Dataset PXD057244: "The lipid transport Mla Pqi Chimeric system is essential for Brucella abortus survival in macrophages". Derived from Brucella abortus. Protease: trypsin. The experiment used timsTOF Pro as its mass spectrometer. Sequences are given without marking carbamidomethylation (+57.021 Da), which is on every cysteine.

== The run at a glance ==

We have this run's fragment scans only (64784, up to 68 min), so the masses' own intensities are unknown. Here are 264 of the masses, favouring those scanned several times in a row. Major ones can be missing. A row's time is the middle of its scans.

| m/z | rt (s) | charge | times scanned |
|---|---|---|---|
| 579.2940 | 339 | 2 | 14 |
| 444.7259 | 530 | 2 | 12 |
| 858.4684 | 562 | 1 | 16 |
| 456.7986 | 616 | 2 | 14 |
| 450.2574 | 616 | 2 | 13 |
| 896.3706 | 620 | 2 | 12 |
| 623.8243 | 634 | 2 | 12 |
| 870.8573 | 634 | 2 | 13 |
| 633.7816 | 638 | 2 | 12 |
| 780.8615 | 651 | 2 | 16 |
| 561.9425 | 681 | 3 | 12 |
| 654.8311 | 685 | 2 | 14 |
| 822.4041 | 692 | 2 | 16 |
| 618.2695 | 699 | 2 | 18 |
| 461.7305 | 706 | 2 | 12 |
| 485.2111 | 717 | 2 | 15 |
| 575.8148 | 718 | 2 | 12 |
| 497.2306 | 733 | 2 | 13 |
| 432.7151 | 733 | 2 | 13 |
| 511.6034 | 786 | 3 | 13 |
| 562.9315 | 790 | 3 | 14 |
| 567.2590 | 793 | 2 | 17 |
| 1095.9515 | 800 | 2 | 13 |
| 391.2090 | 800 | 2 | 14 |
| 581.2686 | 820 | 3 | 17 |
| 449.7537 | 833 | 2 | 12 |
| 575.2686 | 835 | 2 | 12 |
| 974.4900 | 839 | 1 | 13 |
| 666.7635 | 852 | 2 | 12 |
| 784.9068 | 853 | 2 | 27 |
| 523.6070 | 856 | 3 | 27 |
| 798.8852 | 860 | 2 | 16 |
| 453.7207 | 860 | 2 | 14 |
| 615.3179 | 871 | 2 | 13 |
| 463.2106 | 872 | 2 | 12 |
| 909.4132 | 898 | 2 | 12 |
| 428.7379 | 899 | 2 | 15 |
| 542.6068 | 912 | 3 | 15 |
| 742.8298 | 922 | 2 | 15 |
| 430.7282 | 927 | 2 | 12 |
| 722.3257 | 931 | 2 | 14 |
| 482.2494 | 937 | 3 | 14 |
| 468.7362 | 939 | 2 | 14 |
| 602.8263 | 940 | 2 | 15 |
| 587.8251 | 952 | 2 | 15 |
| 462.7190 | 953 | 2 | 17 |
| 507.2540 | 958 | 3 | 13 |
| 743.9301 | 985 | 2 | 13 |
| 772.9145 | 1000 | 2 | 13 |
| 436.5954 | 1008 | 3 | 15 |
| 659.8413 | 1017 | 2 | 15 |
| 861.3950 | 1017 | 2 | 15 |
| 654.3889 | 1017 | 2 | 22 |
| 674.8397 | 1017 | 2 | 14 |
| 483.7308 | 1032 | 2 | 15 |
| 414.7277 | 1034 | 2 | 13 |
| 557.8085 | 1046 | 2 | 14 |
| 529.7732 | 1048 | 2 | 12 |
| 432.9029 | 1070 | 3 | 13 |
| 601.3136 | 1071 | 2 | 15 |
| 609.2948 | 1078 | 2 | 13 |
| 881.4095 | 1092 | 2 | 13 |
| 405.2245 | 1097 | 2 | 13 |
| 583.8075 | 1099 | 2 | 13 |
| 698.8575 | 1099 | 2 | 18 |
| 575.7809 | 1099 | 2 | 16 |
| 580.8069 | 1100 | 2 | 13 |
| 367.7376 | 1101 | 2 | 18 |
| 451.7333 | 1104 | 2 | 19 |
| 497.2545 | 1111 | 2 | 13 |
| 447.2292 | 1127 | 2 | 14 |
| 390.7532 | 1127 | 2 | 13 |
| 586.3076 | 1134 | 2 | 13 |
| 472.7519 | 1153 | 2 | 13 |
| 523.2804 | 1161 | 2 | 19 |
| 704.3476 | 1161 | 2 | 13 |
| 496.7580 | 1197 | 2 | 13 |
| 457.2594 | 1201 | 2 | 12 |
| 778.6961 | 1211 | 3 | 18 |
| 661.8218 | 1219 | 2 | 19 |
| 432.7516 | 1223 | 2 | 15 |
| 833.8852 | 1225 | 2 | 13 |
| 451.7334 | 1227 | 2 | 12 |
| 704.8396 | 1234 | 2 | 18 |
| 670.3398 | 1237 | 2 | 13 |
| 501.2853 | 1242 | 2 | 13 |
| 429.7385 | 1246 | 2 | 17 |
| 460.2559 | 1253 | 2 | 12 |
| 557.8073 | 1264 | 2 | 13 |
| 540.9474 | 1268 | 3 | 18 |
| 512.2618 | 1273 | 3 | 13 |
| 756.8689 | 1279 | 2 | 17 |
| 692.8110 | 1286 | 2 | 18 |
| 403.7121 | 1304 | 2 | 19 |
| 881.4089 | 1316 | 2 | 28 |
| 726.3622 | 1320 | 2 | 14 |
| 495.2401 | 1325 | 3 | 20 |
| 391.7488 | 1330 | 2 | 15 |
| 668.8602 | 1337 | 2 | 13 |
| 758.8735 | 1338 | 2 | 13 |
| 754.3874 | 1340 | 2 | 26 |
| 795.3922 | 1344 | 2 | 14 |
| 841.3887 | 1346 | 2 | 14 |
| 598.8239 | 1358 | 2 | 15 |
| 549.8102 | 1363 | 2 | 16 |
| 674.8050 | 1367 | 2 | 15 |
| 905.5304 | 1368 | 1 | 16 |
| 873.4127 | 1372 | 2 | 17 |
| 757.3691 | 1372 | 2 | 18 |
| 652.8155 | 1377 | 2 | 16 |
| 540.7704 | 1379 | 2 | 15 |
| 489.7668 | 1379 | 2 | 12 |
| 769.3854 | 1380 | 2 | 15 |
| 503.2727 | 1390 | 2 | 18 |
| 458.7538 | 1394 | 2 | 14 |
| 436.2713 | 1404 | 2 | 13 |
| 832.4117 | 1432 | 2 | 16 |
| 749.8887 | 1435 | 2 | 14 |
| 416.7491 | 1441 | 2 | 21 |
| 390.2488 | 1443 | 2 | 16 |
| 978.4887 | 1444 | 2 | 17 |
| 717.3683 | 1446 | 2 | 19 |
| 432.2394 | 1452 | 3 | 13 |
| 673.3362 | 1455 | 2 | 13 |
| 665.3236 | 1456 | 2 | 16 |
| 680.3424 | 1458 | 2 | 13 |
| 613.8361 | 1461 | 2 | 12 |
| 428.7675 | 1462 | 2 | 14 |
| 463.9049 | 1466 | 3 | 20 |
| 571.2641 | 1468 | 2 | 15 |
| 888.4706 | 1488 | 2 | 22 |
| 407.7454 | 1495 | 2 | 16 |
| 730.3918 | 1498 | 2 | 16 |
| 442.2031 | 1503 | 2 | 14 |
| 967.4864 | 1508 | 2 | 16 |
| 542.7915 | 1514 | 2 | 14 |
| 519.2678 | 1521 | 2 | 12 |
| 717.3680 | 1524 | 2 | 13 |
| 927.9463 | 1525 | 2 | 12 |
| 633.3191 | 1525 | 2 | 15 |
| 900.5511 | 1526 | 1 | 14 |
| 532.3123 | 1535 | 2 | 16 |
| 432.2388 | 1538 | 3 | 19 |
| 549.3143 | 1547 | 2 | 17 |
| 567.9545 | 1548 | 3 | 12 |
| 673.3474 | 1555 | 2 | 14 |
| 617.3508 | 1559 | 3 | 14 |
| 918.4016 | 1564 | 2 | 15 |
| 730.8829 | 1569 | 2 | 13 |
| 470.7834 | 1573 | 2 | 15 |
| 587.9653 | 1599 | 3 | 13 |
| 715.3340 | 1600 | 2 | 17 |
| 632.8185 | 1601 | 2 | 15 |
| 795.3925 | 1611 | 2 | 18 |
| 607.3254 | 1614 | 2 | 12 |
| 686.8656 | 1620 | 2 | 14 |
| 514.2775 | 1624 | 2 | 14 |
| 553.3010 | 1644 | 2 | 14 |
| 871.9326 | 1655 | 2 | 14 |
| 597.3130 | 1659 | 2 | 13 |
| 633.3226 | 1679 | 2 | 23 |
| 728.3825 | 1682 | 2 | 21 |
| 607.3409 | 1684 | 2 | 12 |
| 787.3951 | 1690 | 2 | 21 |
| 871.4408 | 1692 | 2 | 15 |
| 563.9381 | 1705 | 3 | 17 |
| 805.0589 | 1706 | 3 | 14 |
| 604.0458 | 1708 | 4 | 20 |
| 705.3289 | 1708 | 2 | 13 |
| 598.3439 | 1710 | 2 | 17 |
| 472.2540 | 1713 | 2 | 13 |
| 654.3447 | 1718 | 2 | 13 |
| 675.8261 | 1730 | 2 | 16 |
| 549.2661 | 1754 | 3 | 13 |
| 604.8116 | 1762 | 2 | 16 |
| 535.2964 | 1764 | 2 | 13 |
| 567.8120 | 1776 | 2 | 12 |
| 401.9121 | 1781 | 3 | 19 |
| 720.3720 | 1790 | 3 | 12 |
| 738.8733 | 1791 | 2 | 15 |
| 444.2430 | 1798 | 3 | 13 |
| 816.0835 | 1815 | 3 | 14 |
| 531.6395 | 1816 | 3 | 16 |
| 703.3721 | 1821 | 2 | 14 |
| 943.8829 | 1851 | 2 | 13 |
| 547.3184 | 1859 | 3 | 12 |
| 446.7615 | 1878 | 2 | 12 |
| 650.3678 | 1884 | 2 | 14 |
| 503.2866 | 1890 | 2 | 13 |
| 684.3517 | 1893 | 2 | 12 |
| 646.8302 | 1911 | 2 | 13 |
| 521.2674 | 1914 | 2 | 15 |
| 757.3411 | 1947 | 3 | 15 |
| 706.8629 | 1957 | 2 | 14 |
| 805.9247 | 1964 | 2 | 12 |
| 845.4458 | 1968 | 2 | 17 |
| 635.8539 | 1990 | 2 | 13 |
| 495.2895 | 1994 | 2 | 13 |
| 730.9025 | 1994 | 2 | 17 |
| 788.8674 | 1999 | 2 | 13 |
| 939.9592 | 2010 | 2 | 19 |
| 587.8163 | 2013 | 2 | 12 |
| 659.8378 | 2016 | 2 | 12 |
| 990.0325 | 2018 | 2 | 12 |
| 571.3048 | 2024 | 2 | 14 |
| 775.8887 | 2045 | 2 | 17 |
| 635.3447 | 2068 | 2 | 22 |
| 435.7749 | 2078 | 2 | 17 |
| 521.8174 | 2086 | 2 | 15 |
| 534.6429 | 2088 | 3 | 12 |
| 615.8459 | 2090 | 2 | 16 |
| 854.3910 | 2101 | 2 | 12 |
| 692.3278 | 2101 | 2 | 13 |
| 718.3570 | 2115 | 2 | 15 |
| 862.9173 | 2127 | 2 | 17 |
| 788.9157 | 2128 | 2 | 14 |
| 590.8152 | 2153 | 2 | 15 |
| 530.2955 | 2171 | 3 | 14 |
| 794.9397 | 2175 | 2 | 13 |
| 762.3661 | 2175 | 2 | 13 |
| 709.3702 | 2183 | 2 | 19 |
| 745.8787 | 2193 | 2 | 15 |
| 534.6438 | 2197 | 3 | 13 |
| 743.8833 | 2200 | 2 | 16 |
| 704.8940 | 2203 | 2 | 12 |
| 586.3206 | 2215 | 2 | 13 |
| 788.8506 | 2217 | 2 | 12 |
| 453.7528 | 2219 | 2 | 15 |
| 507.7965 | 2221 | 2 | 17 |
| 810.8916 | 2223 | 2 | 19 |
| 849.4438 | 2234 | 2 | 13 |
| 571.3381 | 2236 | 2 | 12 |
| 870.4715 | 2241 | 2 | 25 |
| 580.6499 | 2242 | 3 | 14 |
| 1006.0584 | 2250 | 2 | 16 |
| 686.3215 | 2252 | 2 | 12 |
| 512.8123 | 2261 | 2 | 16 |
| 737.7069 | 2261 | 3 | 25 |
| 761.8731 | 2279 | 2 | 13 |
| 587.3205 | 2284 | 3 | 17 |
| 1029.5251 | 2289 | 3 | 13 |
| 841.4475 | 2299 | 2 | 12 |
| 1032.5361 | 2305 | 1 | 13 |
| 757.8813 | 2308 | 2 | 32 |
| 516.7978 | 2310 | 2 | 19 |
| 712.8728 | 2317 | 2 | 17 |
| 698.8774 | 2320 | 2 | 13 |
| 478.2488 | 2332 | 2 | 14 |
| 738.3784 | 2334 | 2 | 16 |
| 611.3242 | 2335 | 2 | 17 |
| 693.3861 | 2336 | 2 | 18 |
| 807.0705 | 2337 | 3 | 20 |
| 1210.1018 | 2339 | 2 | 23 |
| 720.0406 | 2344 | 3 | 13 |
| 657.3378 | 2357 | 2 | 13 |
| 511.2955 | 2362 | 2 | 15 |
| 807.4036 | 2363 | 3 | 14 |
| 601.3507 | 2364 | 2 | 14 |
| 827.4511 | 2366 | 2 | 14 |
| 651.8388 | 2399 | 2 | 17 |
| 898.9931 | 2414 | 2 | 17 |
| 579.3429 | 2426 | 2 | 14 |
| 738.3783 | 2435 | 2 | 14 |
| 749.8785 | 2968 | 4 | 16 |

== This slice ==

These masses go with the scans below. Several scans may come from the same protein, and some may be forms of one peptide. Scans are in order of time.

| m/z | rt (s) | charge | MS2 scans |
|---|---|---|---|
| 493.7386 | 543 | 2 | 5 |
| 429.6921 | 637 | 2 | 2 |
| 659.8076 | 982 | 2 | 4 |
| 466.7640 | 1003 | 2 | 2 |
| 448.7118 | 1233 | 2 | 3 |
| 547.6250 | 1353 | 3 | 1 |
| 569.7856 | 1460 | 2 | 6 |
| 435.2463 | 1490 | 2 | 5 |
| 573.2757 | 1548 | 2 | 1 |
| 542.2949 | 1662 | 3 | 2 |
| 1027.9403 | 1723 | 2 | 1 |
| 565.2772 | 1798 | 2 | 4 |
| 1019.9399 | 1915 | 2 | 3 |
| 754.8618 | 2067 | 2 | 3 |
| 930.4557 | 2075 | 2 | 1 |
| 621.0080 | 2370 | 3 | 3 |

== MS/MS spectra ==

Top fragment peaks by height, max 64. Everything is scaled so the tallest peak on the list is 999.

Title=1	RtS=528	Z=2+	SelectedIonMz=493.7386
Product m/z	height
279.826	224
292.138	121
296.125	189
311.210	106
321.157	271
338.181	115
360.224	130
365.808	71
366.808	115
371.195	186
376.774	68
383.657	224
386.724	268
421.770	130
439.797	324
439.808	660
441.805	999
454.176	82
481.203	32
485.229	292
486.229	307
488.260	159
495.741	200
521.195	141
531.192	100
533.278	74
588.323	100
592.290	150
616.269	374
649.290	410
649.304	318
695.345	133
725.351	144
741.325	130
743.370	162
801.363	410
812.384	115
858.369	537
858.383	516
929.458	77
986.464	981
Assignment: KGGQYDYR
Probability: 98%
Assigned peaks: y2-NH3 (321.16); y2 (338.18); y4 (616.27); b6 (649.29); y7 (858.37); precursor (986.46)

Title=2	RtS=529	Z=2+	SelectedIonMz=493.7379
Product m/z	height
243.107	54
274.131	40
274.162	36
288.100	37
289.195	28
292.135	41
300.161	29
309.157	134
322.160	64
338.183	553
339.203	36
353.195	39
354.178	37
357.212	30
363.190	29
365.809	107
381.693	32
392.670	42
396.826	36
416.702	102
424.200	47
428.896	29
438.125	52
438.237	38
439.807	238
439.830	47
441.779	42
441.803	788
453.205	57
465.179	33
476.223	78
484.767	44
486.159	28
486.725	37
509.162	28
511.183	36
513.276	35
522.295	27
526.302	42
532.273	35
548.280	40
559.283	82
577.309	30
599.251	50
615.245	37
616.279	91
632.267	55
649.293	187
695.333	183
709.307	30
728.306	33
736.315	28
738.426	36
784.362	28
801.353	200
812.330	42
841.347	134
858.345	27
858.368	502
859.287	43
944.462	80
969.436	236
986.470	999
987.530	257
The same precursor as scan 1 and at about the same time. Recurring here: scan 1's b6, y2, y4 and y7.
Assignment: KGGQYDYR
Probability: 99%
Assigned peaks: int(GGQ) (243.11); y2 (338.18); b4-H2O (353.20); b4-NH3 (354.18); y6-NH3^2 (392.67); y3 (453.21); y4-NH3 (599.25); y4 (616.28); b6-NH3 (632.27); b6 (649.29); y6 (801.35); y7-NH3 (841.35); y7 (858.37); precursor (986.47)

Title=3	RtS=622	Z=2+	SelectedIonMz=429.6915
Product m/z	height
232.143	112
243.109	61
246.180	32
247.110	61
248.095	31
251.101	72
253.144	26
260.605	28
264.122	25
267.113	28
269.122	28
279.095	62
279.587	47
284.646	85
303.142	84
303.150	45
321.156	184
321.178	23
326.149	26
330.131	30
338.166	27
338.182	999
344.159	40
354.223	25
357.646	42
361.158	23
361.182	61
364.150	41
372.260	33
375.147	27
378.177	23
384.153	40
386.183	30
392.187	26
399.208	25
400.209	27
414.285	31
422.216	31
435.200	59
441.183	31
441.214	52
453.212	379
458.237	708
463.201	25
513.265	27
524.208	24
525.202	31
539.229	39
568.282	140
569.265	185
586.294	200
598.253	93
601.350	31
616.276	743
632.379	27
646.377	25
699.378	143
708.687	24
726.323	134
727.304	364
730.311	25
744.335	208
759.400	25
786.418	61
Compared with scan 2, the neutral mass is about 128.09 Da lighter. Recurring here: scan 2's y2, y3 and y4.
Assignment: GGQYDYR
Probability: 95%
Assigned peaks: b3 (243.11); y2-NH3 (321.16); y2 (338.18); y3-H2O (435.20); y3 (453.21); y4 (616.28); y5-H2O (726.32); y5-NH3 (727.30); y5 (744.34)
Probable second peptide in the scan: ASLQPEGR [z=2] - y2 (232.14); y3 (361.18); y4 (458.24); y5 (586.29); y6 (699.38); y7 (786.42)

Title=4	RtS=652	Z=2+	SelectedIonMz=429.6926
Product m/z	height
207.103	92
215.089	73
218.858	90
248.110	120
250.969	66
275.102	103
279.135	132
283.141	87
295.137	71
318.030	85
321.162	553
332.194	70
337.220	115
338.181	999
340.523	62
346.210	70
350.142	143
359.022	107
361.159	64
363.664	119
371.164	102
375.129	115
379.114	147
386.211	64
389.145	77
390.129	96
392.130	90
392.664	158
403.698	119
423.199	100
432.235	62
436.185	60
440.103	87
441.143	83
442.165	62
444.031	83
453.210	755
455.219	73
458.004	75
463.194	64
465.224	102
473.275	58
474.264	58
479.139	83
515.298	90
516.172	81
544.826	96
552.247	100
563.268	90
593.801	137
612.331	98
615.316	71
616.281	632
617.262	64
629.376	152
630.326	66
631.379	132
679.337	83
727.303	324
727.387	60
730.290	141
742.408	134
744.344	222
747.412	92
The same precursor as scan 3. Shared peaks include scan 3's y2, y3, y4 and y5.
Assignment: GGQYDYR
Probability: 98%
Assigned peaks: y2 (338.18); y5-H2O^2 (363.66); b4-NH3 (389.15); y6-NH3^2 (392.66); y3-NH3 (436.19); y3 (453.21); y4 (616.28); y5-NH3 (727.30); y5 (744.34)

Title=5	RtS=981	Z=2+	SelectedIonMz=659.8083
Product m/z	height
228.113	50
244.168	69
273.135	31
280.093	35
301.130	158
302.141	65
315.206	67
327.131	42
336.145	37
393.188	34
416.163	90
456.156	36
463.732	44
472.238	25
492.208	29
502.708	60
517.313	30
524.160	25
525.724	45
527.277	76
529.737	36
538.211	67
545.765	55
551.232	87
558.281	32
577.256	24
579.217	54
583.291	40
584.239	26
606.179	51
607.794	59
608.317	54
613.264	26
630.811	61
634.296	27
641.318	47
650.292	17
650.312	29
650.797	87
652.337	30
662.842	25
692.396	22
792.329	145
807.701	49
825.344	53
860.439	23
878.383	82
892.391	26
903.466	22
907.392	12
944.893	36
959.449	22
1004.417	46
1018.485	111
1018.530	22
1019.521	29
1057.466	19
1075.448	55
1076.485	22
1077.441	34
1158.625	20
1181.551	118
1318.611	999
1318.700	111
Assignment: HYDYVNPDAPK
Probability: 99%
Assigned peaks: y2 (244.17); a2 (273.14); b2 (301.13); y3 (315.21); int(NPD) (327.13); b3 (416.16); int(DYVN) (492.21); b8^2 (502.71); y5 (527.28); b4 (579.22); y6 (641.32); precursor-H2O^2 (650.80); b6 (792.33); y8 (903.47); b8 (1004.42); y9 (1018.49); b9 (1075.45); y10 (1181.55); precursor (1318.61)

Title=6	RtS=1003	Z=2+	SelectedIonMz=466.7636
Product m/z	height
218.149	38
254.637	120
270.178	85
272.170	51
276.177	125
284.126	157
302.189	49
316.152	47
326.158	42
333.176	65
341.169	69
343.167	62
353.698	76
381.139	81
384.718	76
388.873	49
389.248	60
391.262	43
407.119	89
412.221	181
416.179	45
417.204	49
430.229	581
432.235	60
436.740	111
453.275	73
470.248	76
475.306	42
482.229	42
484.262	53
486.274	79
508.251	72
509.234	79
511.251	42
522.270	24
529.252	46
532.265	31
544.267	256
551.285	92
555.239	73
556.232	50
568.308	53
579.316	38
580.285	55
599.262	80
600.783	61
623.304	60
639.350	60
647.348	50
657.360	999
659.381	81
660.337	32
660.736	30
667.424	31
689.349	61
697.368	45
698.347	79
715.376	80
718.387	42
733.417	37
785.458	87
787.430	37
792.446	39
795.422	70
Assignment: FKLNPDAK
Probability: 99%
Assigned peaks: y2 (218.15); int(PDA) (284.13); y3-NH3 (316.15); y3 (333.18); y7-NH3^2 (384.72); b3 (389.25); y4-H2O (412.22); y4 (430.23); b4-NH3 (486.27); y5 (544.27); y6-H2O (639.35); y6 (657.36); b6-H2O (697.37); b6-NH3 (698.35); b6 (715.38); y7 (785.46)

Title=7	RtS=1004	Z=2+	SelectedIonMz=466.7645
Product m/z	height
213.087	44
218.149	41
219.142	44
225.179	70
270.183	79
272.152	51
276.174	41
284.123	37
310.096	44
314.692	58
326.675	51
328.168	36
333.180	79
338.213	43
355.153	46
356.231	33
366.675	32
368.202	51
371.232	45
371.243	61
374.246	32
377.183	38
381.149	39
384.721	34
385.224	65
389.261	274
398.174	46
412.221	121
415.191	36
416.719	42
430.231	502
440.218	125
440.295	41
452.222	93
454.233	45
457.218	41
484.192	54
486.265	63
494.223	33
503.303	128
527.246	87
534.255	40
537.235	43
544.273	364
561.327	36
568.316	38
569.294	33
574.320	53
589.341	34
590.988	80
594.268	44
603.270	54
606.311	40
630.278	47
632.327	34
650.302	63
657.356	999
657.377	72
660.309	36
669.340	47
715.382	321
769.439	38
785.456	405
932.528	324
The same precursor as scan 6 and at about the same time. Shared peaks include scan 6's b6, y2, y3, y4, y5, y6 and y7.
Assignment: FKLNPDAK
Probability: 99%
Assigned peaks: int(PD) (213.09); y2 (218.15); b2 (276.17); y3 (333.18); int(KLN) (356.23); b3-H2O (371.24); y7-NH3^2 (384.72); b3 (389.26); y4-H2O (412.22); y4 (430.23); int(LNPD) (440.22); b4-NH3 (486.27); b4 (503.30); y5-NH3 (527.25); y5 (544.27); y6 (657.36); b6 (715.38); y7 (785.46); precursor (932.53)

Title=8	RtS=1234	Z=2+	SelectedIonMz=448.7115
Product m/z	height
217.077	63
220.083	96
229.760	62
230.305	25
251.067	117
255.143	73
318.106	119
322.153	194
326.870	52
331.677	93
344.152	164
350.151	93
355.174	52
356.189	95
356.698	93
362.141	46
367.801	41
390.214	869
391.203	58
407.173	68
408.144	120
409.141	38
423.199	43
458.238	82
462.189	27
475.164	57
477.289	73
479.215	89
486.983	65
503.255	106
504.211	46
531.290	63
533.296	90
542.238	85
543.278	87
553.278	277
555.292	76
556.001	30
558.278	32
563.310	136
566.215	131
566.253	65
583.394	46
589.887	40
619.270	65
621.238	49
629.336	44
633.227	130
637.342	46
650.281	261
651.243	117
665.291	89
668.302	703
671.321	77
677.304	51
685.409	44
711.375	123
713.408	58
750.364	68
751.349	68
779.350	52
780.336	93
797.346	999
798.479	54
Assignment: VEDYWGK
Probability: 99%
Assigned peaks: int(YW-CO) (322.15); int(YW) (350.15); y3 (390.21); int(YWG) (407.17); y4 (553.28); y5 (668.30); y6 (797.35)

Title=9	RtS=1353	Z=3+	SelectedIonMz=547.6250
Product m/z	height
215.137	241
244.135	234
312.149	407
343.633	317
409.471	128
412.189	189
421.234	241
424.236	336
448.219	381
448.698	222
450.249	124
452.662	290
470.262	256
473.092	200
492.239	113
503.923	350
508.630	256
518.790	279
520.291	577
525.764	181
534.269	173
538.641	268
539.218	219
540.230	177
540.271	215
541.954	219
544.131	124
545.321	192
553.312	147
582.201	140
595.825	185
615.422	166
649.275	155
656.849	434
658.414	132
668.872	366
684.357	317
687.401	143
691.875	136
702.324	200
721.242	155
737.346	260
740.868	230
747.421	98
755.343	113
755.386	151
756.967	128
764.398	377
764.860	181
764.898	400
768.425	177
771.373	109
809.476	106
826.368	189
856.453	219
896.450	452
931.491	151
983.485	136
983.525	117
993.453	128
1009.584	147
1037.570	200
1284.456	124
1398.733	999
Assignment: IESM(ox)KPGHSIIWAR
Probability: 90%
Assigned peaks: a2 (215.14); b3-H2O (312.15); y8^2 (470.26); b9^2 (492.24); y9^2 (518.79); b10-NH3^2 (540.27); precursor-NH3^3 (541.95); y4 (545.32); y5 (658.41); y13-H2O^2 (755.39); y13^2 (764.40); y13^2 iso1 (764.90); y12 (1398.73)

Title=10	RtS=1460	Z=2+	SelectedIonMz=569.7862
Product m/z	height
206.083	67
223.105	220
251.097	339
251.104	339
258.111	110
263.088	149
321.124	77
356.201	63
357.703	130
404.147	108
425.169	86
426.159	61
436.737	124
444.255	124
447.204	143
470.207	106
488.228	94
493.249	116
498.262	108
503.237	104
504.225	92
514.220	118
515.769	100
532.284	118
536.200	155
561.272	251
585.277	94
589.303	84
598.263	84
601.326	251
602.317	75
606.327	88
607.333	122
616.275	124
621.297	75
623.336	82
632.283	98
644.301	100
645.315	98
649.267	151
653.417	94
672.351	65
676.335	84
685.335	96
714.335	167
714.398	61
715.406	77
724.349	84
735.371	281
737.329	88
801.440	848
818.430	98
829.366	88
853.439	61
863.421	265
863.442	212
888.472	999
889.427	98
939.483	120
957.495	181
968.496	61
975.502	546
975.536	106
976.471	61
Assignment: YSSSLLDEPK
Probability: 99%
Assigned peaks: a2 (223.11); b2 (251.10); y6^2 (357.70); b4 (425.17); y4 (488.23); precursor-NH3^2 (561.27); y5 (601.33); y6 (714.40); y7 (801.44); y8 (888.47); y9-H2O (957.50); y9 (975.50)

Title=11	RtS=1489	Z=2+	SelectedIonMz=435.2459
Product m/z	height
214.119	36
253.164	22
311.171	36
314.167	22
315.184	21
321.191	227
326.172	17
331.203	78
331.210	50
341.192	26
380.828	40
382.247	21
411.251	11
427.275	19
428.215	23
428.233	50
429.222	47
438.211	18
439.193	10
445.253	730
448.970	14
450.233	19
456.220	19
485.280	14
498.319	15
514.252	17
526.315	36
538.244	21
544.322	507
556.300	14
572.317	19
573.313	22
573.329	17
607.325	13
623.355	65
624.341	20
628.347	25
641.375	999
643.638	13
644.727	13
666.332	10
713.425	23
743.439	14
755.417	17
Assignment: DLPVNVGR
Probability: 99%
Assigned peaks: int(VN) (214.12); int(PVN) (311.17); y6^2 (321.19); b3 (326.17); y3 (331.21); y4 (445.25); y5 (544.32); y6 (641.38)

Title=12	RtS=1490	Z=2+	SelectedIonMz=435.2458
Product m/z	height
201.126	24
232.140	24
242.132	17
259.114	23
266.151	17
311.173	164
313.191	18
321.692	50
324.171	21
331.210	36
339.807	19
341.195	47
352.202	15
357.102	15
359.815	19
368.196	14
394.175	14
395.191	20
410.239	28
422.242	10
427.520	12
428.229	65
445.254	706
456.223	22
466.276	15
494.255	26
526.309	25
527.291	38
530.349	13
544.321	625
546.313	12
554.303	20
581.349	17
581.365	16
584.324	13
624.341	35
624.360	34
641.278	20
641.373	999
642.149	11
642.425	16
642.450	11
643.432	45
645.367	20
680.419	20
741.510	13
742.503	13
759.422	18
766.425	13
Same precursor as scan 11 and at about the same time. Recurring here: that scan's y3, y4, y5 and y6.
Assignment: DLPVNVGR
Probability: 99%
Assigned peaks: a2 (201.13); y2 (232.14); int(PVN) (311.17); y3 (331.21); int(PVNV) (410.24); y4-NH3 (428.23); y4 (445.25); y5-NH3 (527.29); y5 (544.32); y6-NH3 (624.34); y6 (641.37)

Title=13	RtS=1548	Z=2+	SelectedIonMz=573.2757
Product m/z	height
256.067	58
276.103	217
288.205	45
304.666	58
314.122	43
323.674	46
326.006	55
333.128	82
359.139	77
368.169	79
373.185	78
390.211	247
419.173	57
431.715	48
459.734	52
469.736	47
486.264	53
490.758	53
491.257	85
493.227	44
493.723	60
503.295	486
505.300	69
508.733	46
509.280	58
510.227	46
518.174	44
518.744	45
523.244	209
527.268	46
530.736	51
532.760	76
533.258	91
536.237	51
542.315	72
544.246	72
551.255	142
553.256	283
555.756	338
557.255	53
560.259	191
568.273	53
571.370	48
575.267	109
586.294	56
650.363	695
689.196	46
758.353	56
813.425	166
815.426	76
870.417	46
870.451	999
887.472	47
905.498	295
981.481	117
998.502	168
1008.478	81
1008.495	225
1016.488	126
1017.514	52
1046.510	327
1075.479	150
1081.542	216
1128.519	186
Assignment: M(ox)QGYFLNTR
Probability: 99%
Assigned peaks: b2 (276.10); b3 (333.13); y3-NH3 (373.19); y3 (390.21); y4-NH3 (486.26); y8-H2O^2 (490.76); y4 (503.30); y5 (650.36); y6 (813.43); y7 (870.45); y8-NH3 (981.48); y8 (998.50)

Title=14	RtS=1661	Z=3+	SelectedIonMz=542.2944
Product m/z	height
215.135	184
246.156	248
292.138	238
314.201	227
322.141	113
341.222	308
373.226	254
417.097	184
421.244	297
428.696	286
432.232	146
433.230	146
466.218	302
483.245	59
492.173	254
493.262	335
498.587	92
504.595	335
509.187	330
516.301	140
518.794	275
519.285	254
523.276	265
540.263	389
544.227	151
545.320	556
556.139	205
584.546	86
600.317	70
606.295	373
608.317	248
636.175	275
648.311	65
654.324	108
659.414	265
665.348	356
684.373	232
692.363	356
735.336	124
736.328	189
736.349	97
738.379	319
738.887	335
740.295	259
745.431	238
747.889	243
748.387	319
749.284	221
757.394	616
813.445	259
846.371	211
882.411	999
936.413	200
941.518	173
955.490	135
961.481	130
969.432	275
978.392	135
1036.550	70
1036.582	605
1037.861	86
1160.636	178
Assignment: IESMKPGHSIIWAR
Probability: 90%
Assigned peaks: a2 (215.14); y2 (246.16); y6^2 (373.23); y3 (432.23); y7-NH3^2 (433.23); y13^3 (504.60); y9^2 (518.79); y4 (545.32); y6 (745.43); y13-NH3^2 (747.89); y13-NH3^2 iso1 (748.39); y9 (1036.58)

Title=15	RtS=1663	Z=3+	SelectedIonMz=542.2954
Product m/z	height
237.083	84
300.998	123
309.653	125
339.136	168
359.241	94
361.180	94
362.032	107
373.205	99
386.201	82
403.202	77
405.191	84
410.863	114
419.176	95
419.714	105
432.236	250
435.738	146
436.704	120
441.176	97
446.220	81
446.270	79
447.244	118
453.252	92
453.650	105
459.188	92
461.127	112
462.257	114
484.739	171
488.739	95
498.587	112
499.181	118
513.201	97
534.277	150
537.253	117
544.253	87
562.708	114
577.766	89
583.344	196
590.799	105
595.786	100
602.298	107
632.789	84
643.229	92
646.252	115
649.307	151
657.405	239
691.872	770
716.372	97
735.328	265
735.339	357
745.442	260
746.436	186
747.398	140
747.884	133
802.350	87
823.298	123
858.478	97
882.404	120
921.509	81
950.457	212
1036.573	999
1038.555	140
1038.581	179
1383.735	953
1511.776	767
Same precursor as scan 14 and at about the same time. The peaks in common include that scan's y3, y6 and y9.
Assignment: IESMKPGHSIIWAR
Probability: 90%
Assigned peaks: y3 (432.24); y12^2 (691.87); y6 (745.44); y13-H2O^2 (747.40); y13-NH3^2 (747.88); y8-H2O (921.51); y9 (1036.57); y13 (1511.78)

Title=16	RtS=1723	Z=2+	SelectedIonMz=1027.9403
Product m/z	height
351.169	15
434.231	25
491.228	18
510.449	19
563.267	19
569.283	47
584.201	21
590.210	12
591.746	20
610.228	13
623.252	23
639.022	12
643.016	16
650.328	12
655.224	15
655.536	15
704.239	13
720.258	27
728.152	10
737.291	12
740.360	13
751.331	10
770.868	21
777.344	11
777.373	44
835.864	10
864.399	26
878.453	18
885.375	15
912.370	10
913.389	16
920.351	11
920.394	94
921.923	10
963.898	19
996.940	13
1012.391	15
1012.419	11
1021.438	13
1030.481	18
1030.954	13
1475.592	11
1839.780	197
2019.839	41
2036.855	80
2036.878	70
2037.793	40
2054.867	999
Assignment: QSPM(ox)YNQYYSDVESAEK
Probability: 99%
Assigned peaks: y4 (434.23); y5 (563.27); b5 (623.25); b6-NH3 (720.26); b6 (737.29); y7 (777.37); y8 (864.40); y15^2 (920.39); y16^2 (963.90); b12-NH3 (1475.59); y15 (1839.78); precursor (2054.87)

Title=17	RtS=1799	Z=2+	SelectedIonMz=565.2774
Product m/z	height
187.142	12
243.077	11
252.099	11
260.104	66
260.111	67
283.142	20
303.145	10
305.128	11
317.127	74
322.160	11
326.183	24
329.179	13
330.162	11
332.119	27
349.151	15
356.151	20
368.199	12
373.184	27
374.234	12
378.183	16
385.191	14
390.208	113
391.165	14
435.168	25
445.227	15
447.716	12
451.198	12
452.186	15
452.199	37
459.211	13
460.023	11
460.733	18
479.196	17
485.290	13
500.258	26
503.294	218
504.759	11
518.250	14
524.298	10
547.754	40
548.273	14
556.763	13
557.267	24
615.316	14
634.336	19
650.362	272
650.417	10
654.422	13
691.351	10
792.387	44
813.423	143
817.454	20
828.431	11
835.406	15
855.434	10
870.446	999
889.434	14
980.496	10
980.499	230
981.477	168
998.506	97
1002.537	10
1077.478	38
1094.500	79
Compared with scan 13, the neutral mass is about 16.00 Da lighter. Recurring here: scan 13's y3, y4, y5, y6, y7 and y8. Moved by the same mass: scan 13's b2 to 260.10, b3 to 317.13.
Assignment: MQGYFLNTR
Probability: 99%
Assigned peaks: b2-NH3 (243.08); b2 (260.10); b3 (317.13); int(LNT) (329.18); int(QGY) (349.15); y3-NH3 (373.18); y3 (390.21); y4 (503.29); precursor-NH3^2 (556.76); y5 (650.36); y6 (813.42); y7 (870.45); y8-H2O (980.50); y8-NH3 (981.48); y8 (998.51)

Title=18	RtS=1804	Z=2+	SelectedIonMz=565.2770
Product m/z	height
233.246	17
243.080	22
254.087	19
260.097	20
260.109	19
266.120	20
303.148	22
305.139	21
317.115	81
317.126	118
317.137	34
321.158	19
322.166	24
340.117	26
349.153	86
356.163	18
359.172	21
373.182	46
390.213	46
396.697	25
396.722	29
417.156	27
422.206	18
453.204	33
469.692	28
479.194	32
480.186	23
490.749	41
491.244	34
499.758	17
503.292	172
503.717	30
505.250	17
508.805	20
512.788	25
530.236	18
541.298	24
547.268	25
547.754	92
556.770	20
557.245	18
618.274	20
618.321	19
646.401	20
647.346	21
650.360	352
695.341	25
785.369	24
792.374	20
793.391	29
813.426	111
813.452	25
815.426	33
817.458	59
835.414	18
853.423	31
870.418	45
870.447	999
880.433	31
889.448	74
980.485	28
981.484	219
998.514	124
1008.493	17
Same precursor as scan 17 and at about the same time. The peaks in common include that scan's b2, b3, y3, y4, y5, y6, y7 and y8.
Assignment: MQGYFLNTR
Probability: 99%
Assigned peaks: b2-NH3 (243.08); b2 (260.11); b3 (317.13); int(QGY) (349.15); y3-NH3 (373.18); y3 (390.21); b4 (480.19); y8-H2O^2 (490.75); y8-NH3^2 (491.24); y8^2 (499.76); y4 (503.29); precursor-NH3^2 (556.77); y5 (650.36); y6 (813.43); y7-NH3 (853.42); y7 (870.45); y8-H2O (980.49); y8-NH3 (981.48); y8 (998.51)

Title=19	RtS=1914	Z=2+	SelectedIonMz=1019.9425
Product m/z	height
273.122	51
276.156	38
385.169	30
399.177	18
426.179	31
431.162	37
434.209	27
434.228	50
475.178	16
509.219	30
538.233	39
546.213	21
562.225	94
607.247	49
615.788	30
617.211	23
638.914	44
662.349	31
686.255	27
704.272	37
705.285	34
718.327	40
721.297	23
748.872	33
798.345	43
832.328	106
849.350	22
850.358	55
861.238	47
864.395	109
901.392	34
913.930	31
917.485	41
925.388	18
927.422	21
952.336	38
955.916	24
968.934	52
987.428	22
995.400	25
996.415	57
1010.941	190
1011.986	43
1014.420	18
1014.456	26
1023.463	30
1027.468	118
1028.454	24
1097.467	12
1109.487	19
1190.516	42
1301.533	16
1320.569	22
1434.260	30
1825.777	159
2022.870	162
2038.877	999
Relative to scan 16, the neutral mass is about 16.00 Da lighter. Recurring here: that scan's y4 and y8. Moved by the same mass, divided by the ion's charge: scan 16's b5 to 607.25, b6 to 721.30, y16^2 to 955.92.
Assignment: QSPMYNQYYSDVESAEK
Probability: 99%
Assigned peaks: y2 (276.16); b4-H2O (426.18); y4 (434.23); b5 (607.25); b6-NH3 (704.27); b6 (721.30); y13^2 (798.35); b7-NH3 (832.33); b7 (849.35); y8 (864.40); y16^2 (955.92); b8-NH3 (995.40); precursor-H2O^2 (1010.94); y9 (1027.47); y10 (1190.52); y11-NH3 (1301.53); precursor (2038.88)

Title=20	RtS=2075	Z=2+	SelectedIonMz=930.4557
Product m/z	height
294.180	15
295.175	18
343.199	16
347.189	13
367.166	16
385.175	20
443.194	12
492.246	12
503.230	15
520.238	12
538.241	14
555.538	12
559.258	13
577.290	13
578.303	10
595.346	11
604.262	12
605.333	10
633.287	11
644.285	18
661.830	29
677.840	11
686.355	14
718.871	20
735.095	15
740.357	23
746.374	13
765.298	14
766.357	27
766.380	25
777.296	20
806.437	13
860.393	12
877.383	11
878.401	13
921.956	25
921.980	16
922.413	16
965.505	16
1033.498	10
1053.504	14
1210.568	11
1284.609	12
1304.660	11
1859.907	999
Assignment: YSSSLLDEPKYPADFK
Probability: 90%
Assigned peaks: y2 (294.18); b5-H2O (520.24); y5 (577.29); y11^2 (661.83); y6 (740.36); b7 (766.36); b8-H2O (877.38); y8 (965.51); precursor (1859.91)

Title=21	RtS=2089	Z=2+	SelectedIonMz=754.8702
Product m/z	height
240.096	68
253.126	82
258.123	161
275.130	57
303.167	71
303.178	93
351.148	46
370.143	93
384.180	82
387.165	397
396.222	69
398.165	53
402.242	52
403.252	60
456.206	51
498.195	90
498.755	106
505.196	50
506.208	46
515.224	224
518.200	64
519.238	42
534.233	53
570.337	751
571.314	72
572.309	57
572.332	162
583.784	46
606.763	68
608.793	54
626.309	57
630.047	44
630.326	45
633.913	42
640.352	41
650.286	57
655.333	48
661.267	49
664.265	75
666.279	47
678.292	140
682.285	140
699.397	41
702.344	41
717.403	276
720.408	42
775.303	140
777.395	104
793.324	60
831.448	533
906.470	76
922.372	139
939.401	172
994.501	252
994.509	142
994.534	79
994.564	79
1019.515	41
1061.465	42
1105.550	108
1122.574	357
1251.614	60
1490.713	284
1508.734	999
Assignment: WAEQYNFPAVQR
Probability: 99%
Assigned peaks: b2 (258.12); y2 (303.18); b3 (387.17); int(PAVQ) (396.22); y3 (402.24); b4-NH3 (498.20); b4 (515.22); y5 (570.34); y10^2 (626.31); b5-NH3 (661.27); b5 (678.29); y6 (717.40); b6-NH3 (775.30); y7 (831.45); b7-NH3 (922.37); b7 (939.40); y8 (994.51); y9-NH3 (1105.55); y9 (1122.57); y10 (1251.61); precursor (1508.73)

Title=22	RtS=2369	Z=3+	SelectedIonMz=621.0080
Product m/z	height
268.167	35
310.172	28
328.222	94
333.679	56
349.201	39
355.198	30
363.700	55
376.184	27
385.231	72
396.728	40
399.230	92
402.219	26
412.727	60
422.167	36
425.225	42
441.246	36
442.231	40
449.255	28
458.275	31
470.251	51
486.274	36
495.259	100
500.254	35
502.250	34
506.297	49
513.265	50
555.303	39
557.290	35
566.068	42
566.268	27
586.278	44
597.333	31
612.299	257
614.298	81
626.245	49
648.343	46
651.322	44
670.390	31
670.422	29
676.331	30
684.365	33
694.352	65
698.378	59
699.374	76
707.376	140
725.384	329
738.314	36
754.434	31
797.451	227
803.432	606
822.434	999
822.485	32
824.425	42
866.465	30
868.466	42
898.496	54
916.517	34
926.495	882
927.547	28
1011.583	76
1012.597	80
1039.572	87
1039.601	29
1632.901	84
Assignment: DITRPTLEIPLGSSAYK
Probability: 99%
Assigned peaks: int(PLG) (268.17); y2 (310.17); b6-H2O^2 (333.68); int(PLGS) (355.20); b7^2 (399.23); int(PLGSS) (442.23); a4 (458.28); b4 (486.27); int(PLGSSA) (513.27); y6 (612.30); b6 (684.37); y7-H2O (707.38); y7 (725.38); b7 (797.45); y8 (822.43); a8 (898.50); b8 (926.50); a9 (1011.58); b9 (1039.57); y15 (1632.90)

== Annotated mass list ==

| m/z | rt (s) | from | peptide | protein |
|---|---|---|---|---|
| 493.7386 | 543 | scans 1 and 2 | KGGQYDYR | ABC transporter, periplasmic substrate-binding protein, hypothetical (Q57G01) |
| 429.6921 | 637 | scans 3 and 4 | GGQYDYR | ABC transporter, periplasmic substrate-binding protein, hypothetical (Q57G01) |
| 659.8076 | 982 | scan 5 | HYDYVNPDAPK | ABC transporter, periplasmic substrate-binding protein, hypothetical (Q57G01) |
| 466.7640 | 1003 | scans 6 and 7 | FKLNPDAK | ABC transporter, periplasmic substrate-binding protein, hypothetical (Q57G01) |
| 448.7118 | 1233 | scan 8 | VEDYWGK | ABC transporter, periplasmic substrate-binding protein, hypothetical (Q57G01) |
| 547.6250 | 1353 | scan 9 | IESM(ox)KPGHSIIWAR | ABC transporter, periplasmic substrate-binding protein, hypothetical (Q57G01) |
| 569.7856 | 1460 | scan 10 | YSSSLLDEPK | ABC transporter, periplasmic substrate-binding protein, hypothetical (Q57G01) |
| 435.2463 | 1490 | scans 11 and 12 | DLPVNVGR | ABC transporter, periplasmic substrate-binding protein, hypothetical (Q57G01) |
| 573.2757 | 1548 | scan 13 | M(ox)QGYFLNTR | ABC transporter, periplasmic substrate-binding protein, hypothetical (Q57G01) |
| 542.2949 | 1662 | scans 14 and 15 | IESMKPGHSIIWAR | ABC transporter, periplasmic substrate-binding protein, hypothetical (Q57G01) |
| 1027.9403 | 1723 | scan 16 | QSPM(ox)YNQYYSDVESAEK | ABC transporter, periplasmic substrate-binding protein, hypothetical (Q57G01) |
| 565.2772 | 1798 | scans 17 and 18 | MQGYFLNTR | ABC transporter, periplasmic substrate-binding protein, hypothetical (Q57G01) |
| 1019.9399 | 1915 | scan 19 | QSPMYNQYYSDVESAEK | ABC transporter, periplasmic substrate-binding protein, hypothetical (Q57G01) |
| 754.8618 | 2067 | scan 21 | WAEQYNFPAVQR | ABC transporter, periplasmic substrate-binding protein, hypothetical (Q57G01) |
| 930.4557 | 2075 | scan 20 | YSSSLLDEPKYPADFK | ABC transporter, periplasmic substrate-binding protein, hypothetical (Q57G01) |
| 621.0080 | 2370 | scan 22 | DITRPTLEIPLGSSAYK | ABC transporter, periplasmic substrate-binding protein, hypothetical (Q57G01) |

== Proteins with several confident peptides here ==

- Scans 1, 2, 3, 4, 5, 6, 7, 8, 9, 10, 11, 12, 13, 14, 15, 16, 17, 18, 19, 20, 21 and 22: 13 peptides of ABC transporter, periplasmic substrate-binding protein, hypothetical (BruAb1_0010, Q57G01). These scans cover residues 32-58, 128-135, 157-173, 217-262, 285-292, 300-311 and 327-335 of its 622 residues.